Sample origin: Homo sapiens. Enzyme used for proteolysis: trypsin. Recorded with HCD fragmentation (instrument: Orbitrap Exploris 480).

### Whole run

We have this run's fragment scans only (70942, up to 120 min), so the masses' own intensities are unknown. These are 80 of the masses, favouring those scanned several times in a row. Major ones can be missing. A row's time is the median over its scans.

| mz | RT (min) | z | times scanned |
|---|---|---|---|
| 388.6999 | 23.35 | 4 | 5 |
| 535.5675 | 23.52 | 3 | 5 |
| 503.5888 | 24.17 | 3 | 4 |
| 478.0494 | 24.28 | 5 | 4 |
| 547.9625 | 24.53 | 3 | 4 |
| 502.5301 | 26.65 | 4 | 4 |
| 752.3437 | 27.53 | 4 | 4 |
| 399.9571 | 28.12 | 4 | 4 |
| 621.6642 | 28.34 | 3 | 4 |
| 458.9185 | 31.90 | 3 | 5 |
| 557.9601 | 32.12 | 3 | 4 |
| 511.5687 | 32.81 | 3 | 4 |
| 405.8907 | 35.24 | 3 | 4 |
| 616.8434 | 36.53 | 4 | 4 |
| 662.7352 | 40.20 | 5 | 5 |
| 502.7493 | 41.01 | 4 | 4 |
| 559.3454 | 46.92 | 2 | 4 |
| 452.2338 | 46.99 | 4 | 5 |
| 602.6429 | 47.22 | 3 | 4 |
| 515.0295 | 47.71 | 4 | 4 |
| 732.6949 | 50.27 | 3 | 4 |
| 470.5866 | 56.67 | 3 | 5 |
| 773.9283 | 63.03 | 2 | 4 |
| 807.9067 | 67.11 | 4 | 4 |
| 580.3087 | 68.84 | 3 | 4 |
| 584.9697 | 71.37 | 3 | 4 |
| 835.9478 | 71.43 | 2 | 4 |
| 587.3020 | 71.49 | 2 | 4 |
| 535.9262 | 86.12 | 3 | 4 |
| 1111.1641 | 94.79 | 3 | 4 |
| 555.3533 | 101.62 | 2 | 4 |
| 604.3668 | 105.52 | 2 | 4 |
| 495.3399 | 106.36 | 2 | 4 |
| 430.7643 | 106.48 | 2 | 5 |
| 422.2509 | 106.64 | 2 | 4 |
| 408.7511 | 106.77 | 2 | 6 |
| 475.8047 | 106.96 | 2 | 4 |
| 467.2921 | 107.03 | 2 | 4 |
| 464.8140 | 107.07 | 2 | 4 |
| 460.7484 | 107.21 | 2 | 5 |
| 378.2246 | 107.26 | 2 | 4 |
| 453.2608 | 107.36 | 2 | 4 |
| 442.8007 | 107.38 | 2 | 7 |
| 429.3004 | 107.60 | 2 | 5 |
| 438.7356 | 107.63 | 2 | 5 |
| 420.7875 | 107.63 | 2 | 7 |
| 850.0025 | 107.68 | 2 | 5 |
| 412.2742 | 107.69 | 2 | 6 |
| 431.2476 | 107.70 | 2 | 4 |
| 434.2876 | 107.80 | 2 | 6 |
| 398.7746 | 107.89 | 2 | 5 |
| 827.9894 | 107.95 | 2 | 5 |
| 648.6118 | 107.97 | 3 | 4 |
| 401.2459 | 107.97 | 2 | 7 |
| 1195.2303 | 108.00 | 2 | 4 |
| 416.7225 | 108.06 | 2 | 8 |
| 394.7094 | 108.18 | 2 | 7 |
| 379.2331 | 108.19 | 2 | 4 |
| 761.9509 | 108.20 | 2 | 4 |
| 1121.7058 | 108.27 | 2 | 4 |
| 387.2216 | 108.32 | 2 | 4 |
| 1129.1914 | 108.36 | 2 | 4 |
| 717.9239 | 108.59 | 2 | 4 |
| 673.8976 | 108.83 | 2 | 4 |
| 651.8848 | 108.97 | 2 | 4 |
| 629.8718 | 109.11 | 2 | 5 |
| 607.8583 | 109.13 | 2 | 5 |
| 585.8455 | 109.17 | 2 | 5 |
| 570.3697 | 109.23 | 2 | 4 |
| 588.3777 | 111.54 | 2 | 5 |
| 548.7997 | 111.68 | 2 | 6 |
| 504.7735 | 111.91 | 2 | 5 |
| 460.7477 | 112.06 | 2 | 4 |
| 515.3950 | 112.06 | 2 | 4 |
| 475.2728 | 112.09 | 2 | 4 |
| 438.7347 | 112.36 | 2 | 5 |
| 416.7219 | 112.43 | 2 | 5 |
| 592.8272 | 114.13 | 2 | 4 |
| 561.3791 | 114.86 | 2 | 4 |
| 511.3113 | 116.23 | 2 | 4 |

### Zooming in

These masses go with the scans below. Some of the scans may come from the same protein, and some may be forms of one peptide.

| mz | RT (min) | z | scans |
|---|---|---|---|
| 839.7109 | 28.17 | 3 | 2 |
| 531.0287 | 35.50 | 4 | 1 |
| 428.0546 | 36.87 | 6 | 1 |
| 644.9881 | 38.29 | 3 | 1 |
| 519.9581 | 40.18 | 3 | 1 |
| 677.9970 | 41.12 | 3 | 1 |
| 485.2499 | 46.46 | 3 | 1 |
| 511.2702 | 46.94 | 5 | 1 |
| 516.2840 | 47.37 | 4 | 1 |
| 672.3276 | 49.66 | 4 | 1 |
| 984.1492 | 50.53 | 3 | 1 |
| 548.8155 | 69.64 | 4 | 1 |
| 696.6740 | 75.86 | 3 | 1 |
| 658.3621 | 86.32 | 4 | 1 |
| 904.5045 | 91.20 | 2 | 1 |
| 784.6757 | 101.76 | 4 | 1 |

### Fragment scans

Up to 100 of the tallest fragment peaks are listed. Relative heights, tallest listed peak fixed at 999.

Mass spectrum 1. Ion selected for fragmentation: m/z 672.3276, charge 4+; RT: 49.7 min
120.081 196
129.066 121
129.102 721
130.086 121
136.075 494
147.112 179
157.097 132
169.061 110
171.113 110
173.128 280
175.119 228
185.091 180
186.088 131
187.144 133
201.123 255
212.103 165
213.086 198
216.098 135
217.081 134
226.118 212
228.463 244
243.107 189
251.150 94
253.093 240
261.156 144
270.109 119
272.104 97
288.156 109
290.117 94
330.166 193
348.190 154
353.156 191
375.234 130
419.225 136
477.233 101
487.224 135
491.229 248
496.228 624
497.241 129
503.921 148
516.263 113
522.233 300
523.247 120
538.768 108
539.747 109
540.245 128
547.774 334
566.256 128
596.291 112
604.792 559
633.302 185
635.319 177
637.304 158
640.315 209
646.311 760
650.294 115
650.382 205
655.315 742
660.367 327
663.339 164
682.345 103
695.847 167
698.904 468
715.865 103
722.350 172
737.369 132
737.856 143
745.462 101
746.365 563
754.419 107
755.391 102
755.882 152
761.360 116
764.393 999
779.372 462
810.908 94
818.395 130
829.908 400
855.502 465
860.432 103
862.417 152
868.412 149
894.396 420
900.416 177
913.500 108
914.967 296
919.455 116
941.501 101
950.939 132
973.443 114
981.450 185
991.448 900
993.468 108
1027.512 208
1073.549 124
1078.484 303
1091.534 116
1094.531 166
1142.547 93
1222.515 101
Best hit: TNHIGHTGYLNTVTVSPDGSLCASGGK - confident
Peak annotations: 129.102 y1-H2O | 130.086 y1-NH3 | 136.075 imm Y | 147.112 y1 | 157.097 int(SP-CO) | 171.113 int(IG) | 173.128 int(TV-CO) | 185.091 int(SP) | 201.123 int(TV) | 213.086 int(PD) | 216.098 b2 | 251.150 int(HI) | 261.156 y3 | 270.109 int(PDG) | 288.156 int(TVS) | 348.190 y4 | 353.156 b3 | 419.225 y5 | 487.224 y11-H2O(2+) | 491.229 b9(2+) | 496.228 y11(2+) | 503.921 b14(3+) | 522.233 y6 | 538.768 b10-H2O(2+) | 539.747 y12(2+) | 540.245 y12(2+)+i | 547.774 b10(2+) | 604.792 b11(2+) | 635.319 y7 | 646.311 b12-H2O(2+) | 655.315 b12(2+) | 695.847 b13-H2O(2+) | 722.350 y8 | 746.365 b14-H2O(2+) | 761.360 b7 | 779.372 y9 | 818.395 b8 | 862.417 y26(3+) | 894.396 y10 | 973.443 y11-H2O | 981.450 b9 | 991.448 y11 | 1078.484 y12 | 1094.531 b10

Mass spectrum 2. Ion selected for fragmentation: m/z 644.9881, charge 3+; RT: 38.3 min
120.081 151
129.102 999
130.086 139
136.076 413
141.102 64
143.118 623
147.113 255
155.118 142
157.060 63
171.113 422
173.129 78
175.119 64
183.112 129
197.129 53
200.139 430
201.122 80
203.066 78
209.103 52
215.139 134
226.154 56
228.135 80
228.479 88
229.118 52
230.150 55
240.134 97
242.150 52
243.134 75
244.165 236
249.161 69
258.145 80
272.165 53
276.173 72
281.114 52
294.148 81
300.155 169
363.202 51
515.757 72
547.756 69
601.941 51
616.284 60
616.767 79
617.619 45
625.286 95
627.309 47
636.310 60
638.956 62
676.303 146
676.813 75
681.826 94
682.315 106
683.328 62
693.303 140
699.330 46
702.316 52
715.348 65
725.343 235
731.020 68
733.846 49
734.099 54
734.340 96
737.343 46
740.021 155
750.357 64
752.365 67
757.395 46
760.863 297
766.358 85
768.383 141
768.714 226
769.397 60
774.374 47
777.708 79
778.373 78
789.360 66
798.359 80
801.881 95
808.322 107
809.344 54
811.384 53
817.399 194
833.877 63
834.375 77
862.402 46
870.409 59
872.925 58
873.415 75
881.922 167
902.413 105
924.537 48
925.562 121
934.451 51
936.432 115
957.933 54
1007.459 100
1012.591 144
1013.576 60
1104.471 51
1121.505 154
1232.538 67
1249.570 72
Best hit: AVELASLQNAKDGSGSEEK - confident
Peak annotations: 129.102 y1-H2O | 130.086 y1-NH3 | 143.118 a2 | 147.113 y1 | 171.113 b2 | 258.145 y2-H2O | 300.155 b3 | 616.284 y12-H2O(2+) | 616.767 y12-NH3(2+) | 625.286 y12(2+) | 681.826 y13(2+) | 693.303 y7 | 725.343 y14(2+) | 760.863 y15(2+) | 808.322 y8 | 817.399 y16(2+) | 872.925 y17-H2O(2+) | 873.415 y17-NH3(2+) | 881.922 y17(2+) | 936.432 y9 | 1007.459 y10 | 1104.471 y11-NH3 | 1121.505 y11 | 1232.538 y12-NH3 | 1249.570 y12

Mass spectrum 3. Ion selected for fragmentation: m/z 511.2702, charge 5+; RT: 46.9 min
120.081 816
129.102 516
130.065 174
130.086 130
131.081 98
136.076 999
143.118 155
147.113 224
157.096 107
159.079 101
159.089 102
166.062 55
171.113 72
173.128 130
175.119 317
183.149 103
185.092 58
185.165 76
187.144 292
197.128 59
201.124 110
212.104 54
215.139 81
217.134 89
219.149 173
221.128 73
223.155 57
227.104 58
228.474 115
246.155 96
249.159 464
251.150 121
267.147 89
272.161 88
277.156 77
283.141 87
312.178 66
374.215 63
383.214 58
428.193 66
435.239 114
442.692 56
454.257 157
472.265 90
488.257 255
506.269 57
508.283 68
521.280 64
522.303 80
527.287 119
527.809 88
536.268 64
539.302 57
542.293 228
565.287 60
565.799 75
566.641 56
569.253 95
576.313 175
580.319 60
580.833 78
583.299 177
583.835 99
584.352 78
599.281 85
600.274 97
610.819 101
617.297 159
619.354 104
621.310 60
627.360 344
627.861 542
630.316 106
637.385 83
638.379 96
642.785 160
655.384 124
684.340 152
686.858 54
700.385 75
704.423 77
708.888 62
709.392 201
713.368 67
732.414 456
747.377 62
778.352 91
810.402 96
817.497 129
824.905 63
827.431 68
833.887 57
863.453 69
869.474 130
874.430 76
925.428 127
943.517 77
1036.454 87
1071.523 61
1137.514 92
Best hit: KPTSQIPETKHPFSFPLENQAR - probable
Peak annotations: 120.081 imm F | 175.119 y1 | 246.155 y2 | 374.215 y3 | 488.257 y4 | 542.293 b5 | 599.281 y5-H2O | 600.274 y5-NH3 | 617.297 y5 | 655.384 b6 | 713.368 y6-NH3 | 810.402 y7-NH3 | 827.431 y7 | 863.453 b15(2+)

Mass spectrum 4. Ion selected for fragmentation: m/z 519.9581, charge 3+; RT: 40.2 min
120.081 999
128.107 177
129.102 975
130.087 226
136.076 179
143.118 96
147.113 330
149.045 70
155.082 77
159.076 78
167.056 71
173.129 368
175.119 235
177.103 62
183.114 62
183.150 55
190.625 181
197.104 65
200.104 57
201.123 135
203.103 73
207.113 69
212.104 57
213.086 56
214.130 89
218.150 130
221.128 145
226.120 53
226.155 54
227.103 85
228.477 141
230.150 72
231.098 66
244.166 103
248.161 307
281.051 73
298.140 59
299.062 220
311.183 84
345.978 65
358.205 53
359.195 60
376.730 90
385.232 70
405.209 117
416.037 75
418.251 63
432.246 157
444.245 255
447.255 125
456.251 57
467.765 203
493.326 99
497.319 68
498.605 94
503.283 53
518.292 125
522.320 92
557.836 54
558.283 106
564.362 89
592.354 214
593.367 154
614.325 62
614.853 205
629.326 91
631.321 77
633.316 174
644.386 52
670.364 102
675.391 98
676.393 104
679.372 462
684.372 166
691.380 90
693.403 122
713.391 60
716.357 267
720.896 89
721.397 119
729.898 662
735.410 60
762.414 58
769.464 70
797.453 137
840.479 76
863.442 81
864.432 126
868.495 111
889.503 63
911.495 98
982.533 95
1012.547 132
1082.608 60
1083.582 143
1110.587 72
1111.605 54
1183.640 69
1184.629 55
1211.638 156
Best hit: VTENLRVLGEAQTK - confident
Peak annotations: 129.102 y1-H2O | 130.087 y1-NH3 | 147.113 y1 | 173.129 a2 | 183.114 b2-H2O | 201.123 b2 | 230.150 y2-H2O | 248.161 y2 | 358.205 y3-H2O | 359.195 y3-NH3 | 447.255 y4 | 557.836 y10(2+) | 558.283 y5-H2O | 614.853 y11(2+) | 633.316 y6 | 670.364 y12-H2O(2+) | 679.372 y12(2+) | 713.391 b6 | 720.896 y13-H2O(2+) | 721.397 y13-H2O(2+)+i | 729.898 y13(2+) | 1111.605 b10
Another precursor seems to contribute: GRPPIATFSANPEAK (3+), giving 214.130 b2 | 218.150 y2 | 311.183 b3 | 444.245 y4 | 592.354 b6 | 629.326 y6 | 693.403 b7 | 716.357 y7

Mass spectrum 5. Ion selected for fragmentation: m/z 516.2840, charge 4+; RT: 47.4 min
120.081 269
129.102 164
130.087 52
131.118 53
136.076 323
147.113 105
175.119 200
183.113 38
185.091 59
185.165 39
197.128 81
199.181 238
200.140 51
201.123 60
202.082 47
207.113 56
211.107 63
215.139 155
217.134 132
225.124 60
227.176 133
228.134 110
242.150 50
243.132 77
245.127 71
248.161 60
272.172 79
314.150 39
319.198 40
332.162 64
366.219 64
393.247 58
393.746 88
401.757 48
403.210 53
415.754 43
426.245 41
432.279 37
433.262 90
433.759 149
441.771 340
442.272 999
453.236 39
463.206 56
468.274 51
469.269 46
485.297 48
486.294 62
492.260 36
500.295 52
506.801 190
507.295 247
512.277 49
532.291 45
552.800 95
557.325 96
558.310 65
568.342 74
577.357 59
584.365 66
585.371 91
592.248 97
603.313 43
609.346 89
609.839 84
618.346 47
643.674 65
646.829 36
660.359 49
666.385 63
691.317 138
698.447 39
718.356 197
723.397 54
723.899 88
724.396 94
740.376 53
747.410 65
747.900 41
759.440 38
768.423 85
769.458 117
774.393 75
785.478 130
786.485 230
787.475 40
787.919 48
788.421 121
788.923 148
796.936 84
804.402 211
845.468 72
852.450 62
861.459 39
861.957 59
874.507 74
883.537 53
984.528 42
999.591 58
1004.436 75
Best hit: VQLEVGRPQAPLNSFHAAK - probable
Peak annotations: 120.081 imm F | 129.102 y1-H2O | 130.087 y1-NH3 | 147.113 y1 | 200.140 a2 | 201.123 y2-NH3 | 211.107 b2-NH3 | 228.134 b2 | 426.245 y4 | 453.236 b4-NH3 | 660.359 y6 | 747.410 y14(2+) | 774.393 y7 | 787.919 y15-H2O(2+) | 788.421 y15-NH3(2+) | 788.923 y15-NH3(2+)+i | 796.936 y15(2+) | 852.450 y16-H2O(2+) | 861.459 y16(2+) | 861.957 y16(2+)+i | 984.528 y9

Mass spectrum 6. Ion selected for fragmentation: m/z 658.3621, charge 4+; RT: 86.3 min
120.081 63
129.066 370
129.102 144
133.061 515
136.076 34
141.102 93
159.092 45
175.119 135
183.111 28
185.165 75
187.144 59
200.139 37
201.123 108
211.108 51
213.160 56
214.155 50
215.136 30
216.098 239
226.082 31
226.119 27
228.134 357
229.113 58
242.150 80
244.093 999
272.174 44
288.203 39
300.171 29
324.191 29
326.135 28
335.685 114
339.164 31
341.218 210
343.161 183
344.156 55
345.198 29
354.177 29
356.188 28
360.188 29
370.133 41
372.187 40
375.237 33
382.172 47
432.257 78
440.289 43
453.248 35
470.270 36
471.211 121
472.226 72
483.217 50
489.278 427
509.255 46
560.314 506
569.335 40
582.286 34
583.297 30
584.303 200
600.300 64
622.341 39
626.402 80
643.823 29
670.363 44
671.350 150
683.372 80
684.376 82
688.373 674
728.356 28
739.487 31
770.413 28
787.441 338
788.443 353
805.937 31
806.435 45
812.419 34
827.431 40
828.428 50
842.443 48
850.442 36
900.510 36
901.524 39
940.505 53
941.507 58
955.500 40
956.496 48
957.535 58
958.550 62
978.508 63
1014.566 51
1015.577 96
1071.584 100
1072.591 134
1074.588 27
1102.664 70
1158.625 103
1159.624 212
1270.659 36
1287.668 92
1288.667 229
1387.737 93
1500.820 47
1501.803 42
Best hit: IWDLEGKIIVDELKQEVISTSSK - probable
Peak annotations: 129.102 y1-H2O | 159.092 imm W | 272.174 a2 | 300.171 b2 | 509.255 y5 | 622.341 y6 | 670.363 b17(3+) | 842.443 b7 | 850.442 y8 | 955.500 b16(2+) | 978.508 y9

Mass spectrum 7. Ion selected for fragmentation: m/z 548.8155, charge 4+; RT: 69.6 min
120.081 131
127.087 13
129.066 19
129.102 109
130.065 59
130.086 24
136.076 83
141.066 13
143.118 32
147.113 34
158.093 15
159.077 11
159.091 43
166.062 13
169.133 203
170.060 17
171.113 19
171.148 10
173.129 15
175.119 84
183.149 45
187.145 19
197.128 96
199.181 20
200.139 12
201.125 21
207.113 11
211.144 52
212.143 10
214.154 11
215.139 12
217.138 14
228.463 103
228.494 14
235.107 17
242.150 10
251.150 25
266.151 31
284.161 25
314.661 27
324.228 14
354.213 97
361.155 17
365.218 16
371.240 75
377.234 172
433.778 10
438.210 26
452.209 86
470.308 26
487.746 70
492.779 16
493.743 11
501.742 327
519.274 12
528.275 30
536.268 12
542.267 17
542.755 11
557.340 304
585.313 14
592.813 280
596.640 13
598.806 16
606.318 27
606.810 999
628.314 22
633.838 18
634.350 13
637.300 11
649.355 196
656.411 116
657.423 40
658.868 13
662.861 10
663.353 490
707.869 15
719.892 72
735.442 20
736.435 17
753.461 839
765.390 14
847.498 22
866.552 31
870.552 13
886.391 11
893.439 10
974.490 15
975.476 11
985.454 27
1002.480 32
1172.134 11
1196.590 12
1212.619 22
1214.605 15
Best hit: RAREDSGMVPLIIPVSVPVR at M+1 - confident
Peak annotations: 158.093 y1-NH3 | 169.133 int(VP-CO) | 175.119 y1 | 183.149 int(PL-CO) | 197.128 int(VP) | 211.144 int(PL) | 266.151 int(PVS-H2O) | 284.161 int(PVS) | 314.661 b5(2+) | 324.228 int(PLI) | 354.213 y3-NH3 | 371.240 y3 | 377.234 y7(2+) | 433.778 y8(2+) | 452.209 b8(2+) | 470.308 y4 | 501.742 b9(2+) | 557.340 y5 | 606.810 b11(2+) | 628.314 b5 | 656.411 y6 | 663.353 b12(2+) | 719.892 b13(2+) | 736.435 y7-NH3 | 753.461 y7 | 866.552 y8 | 886.391 b8-NH3 | 974.490 a9 | 985.454 b9-NH3 | 1002.480 b9 | 1212.619 b11

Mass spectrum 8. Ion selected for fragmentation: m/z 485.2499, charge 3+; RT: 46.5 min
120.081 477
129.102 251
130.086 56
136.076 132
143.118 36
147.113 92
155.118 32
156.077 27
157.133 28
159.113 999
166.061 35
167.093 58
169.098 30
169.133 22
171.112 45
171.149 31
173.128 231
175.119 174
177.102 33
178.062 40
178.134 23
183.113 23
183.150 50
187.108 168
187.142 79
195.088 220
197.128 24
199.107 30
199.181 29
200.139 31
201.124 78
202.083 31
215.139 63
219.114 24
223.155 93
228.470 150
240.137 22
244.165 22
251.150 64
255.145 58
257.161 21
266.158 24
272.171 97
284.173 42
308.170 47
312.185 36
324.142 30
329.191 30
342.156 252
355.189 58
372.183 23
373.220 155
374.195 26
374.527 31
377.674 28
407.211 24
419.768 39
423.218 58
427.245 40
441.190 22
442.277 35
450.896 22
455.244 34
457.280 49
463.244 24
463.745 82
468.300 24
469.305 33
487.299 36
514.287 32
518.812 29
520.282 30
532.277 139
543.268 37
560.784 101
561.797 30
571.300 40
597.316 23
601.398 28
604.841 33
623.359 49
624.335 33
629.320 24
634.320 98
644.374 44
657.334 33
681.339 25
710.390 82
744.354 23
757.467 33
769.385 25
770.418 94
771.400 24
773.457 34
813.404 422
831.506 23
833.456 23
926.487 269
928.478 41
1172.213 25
Best hit: SVFGHICSHLTPR - confident
Peak annotations: 120.081 imm F | 159.113 a2 | 167.093 int(GH-CO) | 169.098 b2-H2O | 171.112 int(TP-CO) | 175.119 y1 | 187.108 b2 | 187.142 int(LT-CO) | 195.088 int(GH) | 197.128 int(LT-H2O) | 199.107 int(TP) | 215.139 int(LT) | 223.155 int(HI-CO) | 251.150 int(HI) | 255.145 y2-NH3 | 272.171 y2 | 308.170 int(GHI) | 312.185 y5(2+) | 342.156 int(FGH) | 373.220 y3 | 374.195 y10(3+) | 374.527 y10(3+)+i | 407.211 y7(2+) | 423.218 y11(3+) | 441.190 int(HICS) | 463.745 y8(2+) | 468.300 y4-H2O | 532.277 y9(2+) | 560.784 y10(2+) | 623.359 y5 | 634.320 y11(2+) | 710.390 y6 | 744.354 b7 | 813.404 y7 | 926.487 y8

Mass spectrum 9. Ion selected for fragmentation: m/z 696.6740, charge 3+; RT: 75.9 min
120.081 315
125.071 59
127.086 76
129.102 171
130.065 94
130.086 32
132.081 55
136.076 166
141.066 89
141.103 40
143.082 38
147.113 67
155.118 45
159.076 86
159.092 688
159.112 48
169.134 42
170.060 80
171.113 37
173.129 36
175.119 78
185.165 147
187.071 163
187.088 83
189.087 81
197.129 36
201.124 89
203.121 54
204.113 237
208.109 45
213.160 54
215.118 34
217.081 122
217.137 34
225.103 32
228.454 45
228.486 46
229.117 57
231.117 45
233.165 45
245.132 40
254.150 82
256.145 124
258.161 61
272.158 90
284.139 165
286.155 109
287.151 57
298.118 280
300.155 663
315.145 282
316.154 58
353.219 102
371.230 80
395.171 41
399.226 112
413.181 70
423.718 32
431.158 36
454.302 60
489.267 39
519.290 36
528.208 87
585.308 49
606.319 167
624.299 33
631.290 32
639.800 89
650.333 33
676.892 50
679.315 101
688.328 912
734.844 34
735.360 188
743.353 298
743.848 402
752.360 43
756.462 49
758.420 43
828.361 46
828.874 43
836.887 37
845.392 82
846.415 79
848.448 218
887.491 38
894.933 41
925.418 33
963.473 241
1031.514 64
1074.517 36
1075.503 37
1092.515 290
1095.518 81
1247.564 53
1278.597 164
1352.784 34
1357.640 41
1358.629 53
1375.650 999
Best hit: ADLVWQPWEDLESSREK - confident
Peak annotations: 129.102 y1-H2O | 130.086 y1-NH3 | 147.113 y1 | 159.076 a2 | 159.092 imm W | 185.165 int(LV-CO) | 187.071 b2 | 189.087 int(ES-CO) | 201.124 int(DL-CO) | 213.160 int(LV) | 217.081 int(ES) | 229.117 int(DL) | 256.145 int(PW-CO) | 258.161 int(VW-CO) | 272.158 a3 | 284.139 int(PW) | 286.155 int(VW) | 287.151 int(WQ-CO) | 300.155 b3 | 315.145 int(WQ) | 371.230 a4 | 395.171 int(PWE-H2O) | 399.226 b4 | 413.181 int(PWE) | 431.158 int(WED) | 519.290 y4 | 528.208 int(PWED) | 585.308 b5 | 606.319 y5 | 631.290 y10-NH3(2+) | 639.800 y10(2+) | 679.315 y11-H2O(2+) | 688.328 y11(2+) | 735.360 y6 | 743.353 y12-H2O(2+) | 743.848 y12-NH3(2+) | 752.360 y12(2+) | 836.887 y13-NH3(2+) | 845.392 y13(2+) | 848.448 y7 | 894.933 y14(2+) | 963.473 y8 | 1074.517 y9-H2O | 1075.503 y9-NH3 | 1092.515 y9 | 1278.597 y10 | 1357.640 y11-H2O | 1358.629 y11-NH3 | 1375.650 y11

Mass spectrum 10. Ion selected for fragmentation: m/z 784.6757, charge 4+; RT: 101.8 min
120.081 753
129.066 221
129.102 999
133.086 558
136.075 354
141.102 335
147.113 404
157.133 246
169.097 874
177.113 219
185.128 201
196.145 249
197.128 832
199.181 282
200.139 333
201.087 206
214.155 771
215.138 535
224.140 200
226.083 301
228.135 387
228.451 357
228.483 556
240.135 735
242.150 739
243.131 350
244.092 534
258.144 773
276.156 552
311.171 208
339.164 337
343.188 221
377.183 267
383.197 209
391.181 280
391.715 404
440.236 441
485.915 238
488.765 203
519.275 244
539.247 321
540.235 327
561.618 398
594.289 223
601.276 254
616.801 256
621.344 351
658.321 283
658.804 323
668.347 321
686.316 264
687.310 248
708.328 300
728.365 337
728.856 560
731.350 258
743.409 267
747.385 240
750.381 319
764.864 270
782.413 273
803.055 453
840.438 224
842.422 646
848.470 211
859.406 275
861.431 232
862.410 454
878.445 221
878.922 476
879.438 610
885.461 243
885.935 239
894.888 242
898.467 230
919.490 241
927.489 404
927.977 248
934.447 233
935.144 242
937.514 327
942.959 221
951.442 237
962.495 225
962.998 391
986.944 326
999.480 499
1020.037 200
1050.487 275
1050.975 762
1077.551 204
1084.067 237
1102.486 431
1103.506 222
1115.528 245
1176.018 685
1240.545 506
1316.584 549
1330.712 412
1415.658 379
Best hit: LTLDLTVLLGVLQGQQQSLQQGAHSTGSSR - probable
Peak annotations: 197.128 b2-H2O | 215.138 b2 | 594.289 y6 | 658.321 y13(2+) | 731.350 y7 | 859.406 y9 | 878.922 y17(2+) | 898.467 y26(3+) | 934.447 y18-NH3(2+) | 942.959 y18(2+) | 999.480 y19(2+) | 1077.551 y21(2+) | 1115.528 y11

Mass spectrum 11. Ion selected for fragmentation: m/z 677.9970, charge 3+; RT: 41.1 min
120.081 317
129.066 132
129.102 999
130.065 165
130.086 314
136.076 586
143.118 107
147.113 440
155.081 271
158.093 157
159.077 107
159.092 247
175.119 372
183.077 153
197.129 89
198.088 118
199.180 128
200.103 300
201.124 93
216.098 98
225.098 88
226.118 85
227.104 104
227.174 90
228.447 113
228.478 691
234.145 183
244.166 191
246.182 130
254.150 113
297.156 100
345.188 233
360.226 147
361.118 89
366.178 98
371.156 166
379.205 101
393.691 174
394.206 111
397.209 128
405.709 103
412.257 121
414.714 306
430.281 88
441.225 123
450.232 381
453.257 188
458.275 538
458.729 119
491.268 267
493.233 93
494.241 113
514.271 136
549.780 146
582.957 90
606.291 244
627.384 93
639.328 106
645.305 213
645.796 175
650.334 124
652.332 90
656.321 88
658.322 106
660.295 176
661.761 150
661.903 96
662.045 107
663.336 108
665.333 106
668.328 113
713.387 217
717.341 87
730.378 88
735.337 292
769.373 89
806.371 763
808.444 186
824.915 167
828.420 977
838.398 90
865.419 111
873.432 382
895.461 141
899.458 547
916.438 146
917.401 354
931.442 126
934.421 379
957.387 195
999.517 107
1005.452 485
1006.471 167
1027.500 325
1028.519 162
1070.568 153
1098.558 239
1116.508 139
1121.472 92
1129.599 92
Best hit: STRIPGTDAQAQAEDMNVK - confident
Peak annotations: 129.102 y1-H2O | 130.086 y1-NH3 | 147.113 y1 | 155.081 int(PG) | 159.077 int(GT) | 200.103 int(AQ) | 246.182 y2 | 345.188 b3 | 360.226 y3 | 361.118 int(DMN) | 371.156 int(PGTD) | 405.709 b8-H2O(2+) | 414.714 b8(2+) | 441.225 b9-H2O(2+) | 450.232 b9(2+) | 458.275 b4 | 491.268 y4 | 494.241 y9-H2O(2+) | 514.271 b10(2+) | 549.780 b11(2+) | 606.291 y5 | 660.295 y12(2+) | 713.387 b7 | 735.337 y6 | 806.371 y7 | 828.420 b8 | 899.458 b9 | 917.401 y8-NH3 | 934.421 y8 | 999.517 a10 | 1005.452 y9 | 1027.500 b10 | 1098.558 b11 | 1116.508 y10-NH3

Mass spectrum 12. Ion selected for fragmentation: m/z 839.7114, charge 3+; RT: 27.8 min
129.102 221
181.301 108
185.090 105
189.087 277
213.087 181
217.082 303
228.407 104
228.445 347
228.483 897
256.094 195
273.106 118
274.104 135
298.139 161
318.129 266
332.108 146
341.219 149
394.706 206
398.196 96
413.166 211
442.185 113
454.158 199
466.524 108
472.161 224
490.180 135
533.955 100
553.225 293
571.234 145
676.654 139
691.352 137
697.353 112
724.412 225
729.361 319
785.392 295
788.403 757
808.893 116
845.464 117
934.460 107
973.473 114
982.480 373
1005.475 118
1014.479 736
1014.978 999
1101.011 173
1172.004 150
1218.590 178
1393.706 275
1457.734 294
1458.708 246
Best hit: SEDGTPAEDGTPAATGGSQPPSM[Oxidation]GRK - probable
Peak annotations: 129.102 y1-H2O | 189.087 a2 | 217.082 b2 | 256.094 int(DGT-H2O) | 274.104 int(DGT) | 298.139 int(PAE) | 332.108 b3 | 394.706 y7(2+) | 413.166 int(PAED) | 472.161 b5-H2O | 490.180 b5 | 571.234 int(PAEDGT) | 691.352 y6 | 724.412 y7-CH4SO | 729.361 y15(2+) | 788.403 y7 | 982.480 y21-CH4SO(2+) | 1005.475 y21-H2O(2+) | 1014.479 y21(2+) | 1014.978 y21(2+)+i | 1218.590 y12 | 1457.734 y15

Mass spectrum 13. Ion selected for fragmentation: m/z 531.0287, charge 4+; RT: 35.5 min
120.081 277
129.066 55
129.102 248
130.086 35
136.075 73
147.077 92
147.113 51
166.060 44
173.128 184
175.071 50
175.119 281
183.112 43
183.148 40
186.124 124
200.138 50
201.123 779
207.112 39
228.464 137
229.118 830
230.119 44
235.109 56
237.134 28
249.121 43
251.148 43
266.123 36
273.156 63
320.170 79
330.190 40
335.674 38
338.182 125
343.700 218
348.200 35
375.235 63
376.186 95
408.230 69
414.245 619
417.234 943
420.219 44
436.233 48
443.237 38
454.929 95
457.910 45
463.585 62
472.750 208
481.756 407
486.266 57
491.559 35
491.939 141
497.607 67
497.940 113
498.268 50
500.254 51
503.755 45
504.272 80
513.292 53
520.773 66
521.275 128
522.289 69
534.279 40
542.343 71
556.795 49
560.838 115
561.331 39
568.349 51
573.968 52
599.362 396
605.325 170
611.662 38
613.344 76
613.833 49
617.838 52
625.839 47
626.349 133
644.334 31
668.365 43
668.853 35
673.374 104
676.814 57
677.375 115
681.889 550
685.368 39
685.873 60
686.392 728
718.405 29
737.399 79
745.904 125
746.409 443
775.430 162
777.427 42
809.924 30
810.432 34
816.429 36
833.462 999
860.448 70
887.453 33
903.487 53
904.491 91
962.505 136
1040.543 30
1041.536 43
Best hit: SSNLTQHQLLHTGERPFR - probable
Peak annotations: 120.081 imm F | 147.077 a2 | 175.071 b2 | 175.119 y1 | 497.607 y12(3+) | 497.940 y12(3+)+i | 500.254 y8(2+) | 556.795 y9(2+) | 573.968 y14(3+) | 611.662 y15(3+) | 613.344 y10(2+) | 668.365 y11-H2O(2+) | 668.853 y11-NH3(2+) | 677.375 y11(2+) | 737.399 y12-NH3(2+) | 745.904 y12(2+) | 809.924 y13(2+) | 810.432 y13(2+)+i | 860.448 y14(2+)
Another precursor seems to contribute: SLHPIHQGITELSR (3+), giving 201.123 b2 | 338.182 b3 | 375.235 y3 | 504.272 y4 | 605.325 y5 | 685.368 b6 | 718.405 y6 | 775.430 y7 | 903.487 y8 | 1040.543 y9

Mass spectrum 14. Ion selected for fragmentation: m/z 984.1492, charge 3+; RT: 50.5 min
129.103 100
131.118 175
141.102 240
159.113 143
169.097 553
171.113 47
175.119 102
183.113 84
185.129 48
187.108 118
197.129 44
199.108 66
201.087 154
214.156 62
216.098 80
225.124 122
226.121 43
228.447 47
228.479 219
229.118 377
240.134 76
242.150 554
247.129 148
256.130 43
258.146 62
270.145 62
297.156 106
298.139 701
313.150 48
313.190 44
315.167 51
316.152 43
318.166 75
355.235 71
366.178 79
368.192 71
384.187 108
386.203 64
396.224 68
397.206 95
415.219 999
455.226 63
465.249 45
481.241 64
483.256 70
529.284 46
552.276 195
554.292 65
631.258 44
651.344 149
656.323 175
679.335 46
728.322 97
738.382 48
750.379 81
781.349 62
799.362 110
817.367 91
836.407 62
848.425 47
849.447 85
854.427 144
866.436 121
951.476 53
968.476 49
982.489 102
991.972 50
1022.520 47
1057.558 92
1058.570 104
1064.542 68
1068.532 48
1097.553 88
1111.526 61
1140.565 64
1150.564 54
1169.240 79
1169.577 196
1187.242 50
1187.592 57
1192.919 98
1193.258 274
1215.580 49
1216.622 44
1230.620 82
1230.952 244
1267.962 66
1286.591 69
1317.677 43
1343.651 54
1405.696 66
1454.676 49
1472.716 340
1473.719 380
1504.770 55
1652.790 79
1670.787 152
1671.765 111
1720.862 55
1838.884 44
Best hit: SVAGASSEGAPAKETEPTPASGPAAVSQPAEV - probable
Peak annotations: 159.113 a2 | 169.097 b2-H2O | 187.108 b2 | 216.098 int(GAS) | 226.121 int(GAP) | 229.118 y2-H2O | 240.134 b3-H2O | 242.150 int(AAV) | 247.129 y2 | 256.130 int(PAS) | 258.146 b3 | 270.145 int(TPA) | 297.156 b4-H2O | 298.139 int(PAE) | 313.150 int(SQP) | 315.167 b4 | 318.166 y3 | 368.192 b5-H2O | 384.187 int(SQPA) | 386.203 b5 | 397.206 y4-H2O | 415.219 y4 | 455.226 b6-H2O | 481.241 int(PASGPA) | 554.292 int(PAAVSQ) | 656.323 int(PAKETE) | 728.322 b9-H2O | 799.362 b10-H2O | 817.367 b10 | 854.427 y9-NH3 | 951.476 y10-NH3 | 991.972 b22(2+) | 1111.526 b25(2+) | 1187.592 y25-NH3(2+) | 1343.651 b15 | 1454.676 b16-H2O | 1652.790 b18-H2O | 1670.787 b18 | 1838.884 b20

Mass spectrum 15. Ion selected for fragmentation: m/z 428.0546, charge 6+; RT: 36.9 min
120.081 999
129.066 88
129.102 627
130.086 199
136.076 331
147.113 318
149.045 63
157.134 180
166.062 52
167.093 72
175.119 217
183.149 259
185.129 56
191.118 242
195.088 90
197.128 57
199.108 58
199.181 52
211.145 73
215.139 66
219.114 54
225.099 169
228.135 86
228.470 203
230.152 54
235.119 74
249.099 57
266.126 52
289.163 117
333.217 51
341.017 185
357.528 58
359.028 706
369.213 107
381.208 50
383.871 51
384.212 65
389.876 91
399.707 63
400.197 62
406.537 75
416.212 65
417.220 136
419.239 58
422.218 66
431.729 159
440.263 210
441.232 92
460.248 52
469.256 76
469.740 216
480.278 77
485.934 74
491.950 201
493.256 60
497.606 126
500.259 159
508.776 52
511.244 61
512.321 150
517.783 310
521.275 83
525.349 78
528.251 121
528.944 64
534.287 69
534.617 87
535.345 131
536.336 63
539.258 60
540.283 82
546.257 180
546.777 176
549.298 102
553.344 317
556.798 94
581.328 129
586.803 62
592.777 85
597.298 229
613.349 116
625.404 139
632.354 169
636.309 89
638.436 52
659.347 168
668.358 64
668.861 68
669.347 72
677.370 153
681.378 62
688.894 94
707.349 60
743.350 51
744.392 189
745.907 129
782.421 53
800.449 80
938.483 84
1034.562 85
Compared with scan 13, this peptide measures about 442.20 Da heavier. Recurring here: scan 13's y1, y8(2+), y9(2+), y10(2+), y11(2+), y12(2+) and y12(3+).
Best hit: AFSHSSNLTQHQLLHTGERPFR - confident
Peak annotations: 120.081 imm F | 175.119 y1 | 191.118 a2 | 219.114 b2 | 381.208 y6(2+) | 416.212 y21(6+) | 419.239 y3 | 431.729 y7(2+) | 497.606 y12(3+) | 500.259 y8(2+) | 528.251 b10-H2O(2+) | 540.283 y13(3+) | 556.798 y9(2+) | 613.349 y10(2+) | 668.358 y11-H2O(2+) | 668.861 y11-NH3(2+) | 677.370 y11(2+) | 744.392 y6-NH3 | 745.907 y12(2+)
Another precursor seems to contribute: VRVPTIPITKPHTMKPAPR (5+), giving 440.263 y4 | 553.344 b5 | 800.449 y7 | 1034.562 y9

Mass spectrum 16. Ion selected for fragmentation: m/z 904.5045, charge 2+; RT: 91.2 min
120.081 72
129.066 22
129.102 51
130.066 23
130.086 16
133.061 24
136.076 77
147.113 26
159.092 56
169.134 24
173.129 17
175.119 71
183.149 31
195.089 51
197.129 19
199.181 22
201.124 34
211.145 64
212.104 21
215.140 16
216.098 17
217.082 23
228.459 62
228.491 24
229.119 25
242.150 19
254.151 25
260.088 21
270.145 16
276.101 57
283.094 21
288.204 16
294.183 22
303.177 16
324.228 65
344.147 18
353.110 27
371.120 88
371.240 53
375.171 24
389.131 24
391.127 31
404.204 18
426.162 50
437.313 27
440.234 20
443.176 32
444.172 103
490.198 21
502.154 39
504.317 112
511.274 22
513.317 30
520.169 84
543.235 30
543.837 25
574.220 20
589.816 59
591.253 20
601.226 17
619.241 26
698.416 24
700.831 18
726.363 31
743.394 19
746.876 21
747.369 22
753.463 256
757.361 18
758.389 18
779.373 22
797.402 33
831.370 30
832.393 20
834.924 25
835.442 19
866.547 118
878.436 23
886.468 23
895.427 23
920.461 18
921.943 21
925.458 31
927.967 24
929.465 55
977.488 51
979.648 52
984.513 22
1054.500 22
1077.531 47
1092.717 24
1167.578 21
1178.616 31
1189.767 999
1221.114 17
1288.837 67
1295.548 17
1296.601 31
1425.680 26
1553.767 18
Best hit: EDSGMVPLIIPVSVPVR - confident
Peak annotations: 169.134 int(VP-CO) | 175.119 y1 | 183.149 int(PL-CO) | 197.129 int(VP) | 211.145 int(PL) | 217.082 a2 | 260.088 int(DSG) | 276.101 int(SGM) | 324.228 int(PLI) | 371.120 b4-H2O | 371.240 y3 | 375.171 int(SGMV) | 389.131 b4 | 391.127 int(DSGM) | 437.313 int(PLII) | 520.169 b5 | 601.226 b6-H2O | 619.241 b6 | 753.463 y7 | 866.547 y8 | 1092.717 y10 | 1189.767 y11 | 1288.837 y12

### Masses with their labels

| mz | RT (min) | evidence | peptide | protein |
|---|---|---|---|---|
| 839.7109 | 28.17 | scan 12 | SEDGTPAEDGTPAATGGSQPPSM[Oxidation]GRK | MYBBP1A |
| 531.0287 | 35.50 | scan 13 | SSNLTQHQLLHTGERPFR | ZNF324 (or a close relative) |
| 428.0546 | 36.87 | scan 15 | AFSHSSNLTQHQLLHTGERPFR | ZNF324 |
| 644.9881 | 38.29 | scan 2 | AVELASLQNAKDGSGSEEK | MIDEAS |
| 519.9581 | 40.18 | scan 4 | VTENLRVLGEAQTK | MYBBP1A |
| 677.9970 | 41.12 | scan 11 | STRIPGTDAQAQAEDMNVK | MIDEAS |
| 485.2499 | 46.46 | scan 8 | SVFGHICSHLTPR | MYBBP1A |
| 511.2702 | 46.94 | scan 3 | KPTSQIPETKHPFSFPLENQAR | MYBBP1A |
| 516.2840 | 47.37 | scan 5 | VQLEVGRPQAPLNSFHAAK | MIDEAS |
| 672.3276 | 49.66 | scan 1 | TNHIGHTGYLNTVTVSPDGSLCASGGK | RACK1 |
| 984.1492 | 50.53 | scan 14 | SVAGASSEGAPAKETEPTPASGPAAVSQPAEV | ZNF324 |
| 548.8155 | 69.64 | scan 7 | RAREDSGMVPLIIPVSVPVR at M+1 | MIDEAS |
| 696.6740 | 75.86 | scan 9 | ADLVWQPWEDLESSREK | MIDEAS |
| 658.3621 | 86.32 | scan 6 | IWDLEGKIIVDELKQEVISTSSK | RACK1 |
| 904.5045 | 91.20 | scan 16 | EDSGMVPLIIPVSVPVR | MIDEAS |
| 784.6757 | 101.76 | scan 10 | LTLDLTVLLGVLQGQQQSLQQGAHSTGSSR | MYBBP1A |

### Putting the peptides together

- Scans 1 and 6: 2 peptides of Small ribosomal subunit protein RACK1 (RACK1, P63244). These scans cover residues 186-212 and 258-280 of its 317 residues.
- Scans 2, 5, 7, 9, 11 and 16: 6 peptides of Mitotic deacetylase-associated SANT domain protein (MIDEAS, Q6PJG2). These scans cover residues 187-205, 473-491, 515-534, 572-590 and 749-765 of its 1045 residues.
- Scans 3, 4, 8, 10 and 12: 5 peptides of Myb-binding protein 1A (MYBBP1A, Q9BQG0). These scans cover residues 489-510, 672-684, 1063-1076, 1101-1130 and 1186-1211 of its 1328 residues.
- Scans 13, 14 and 15: 3 peptides of Zinc finger protein 324A (ZNF324, O75467). These scans cover residues 433-454 and 522-553 of its 553 residues. 1 of the peptides could also come from a close relative.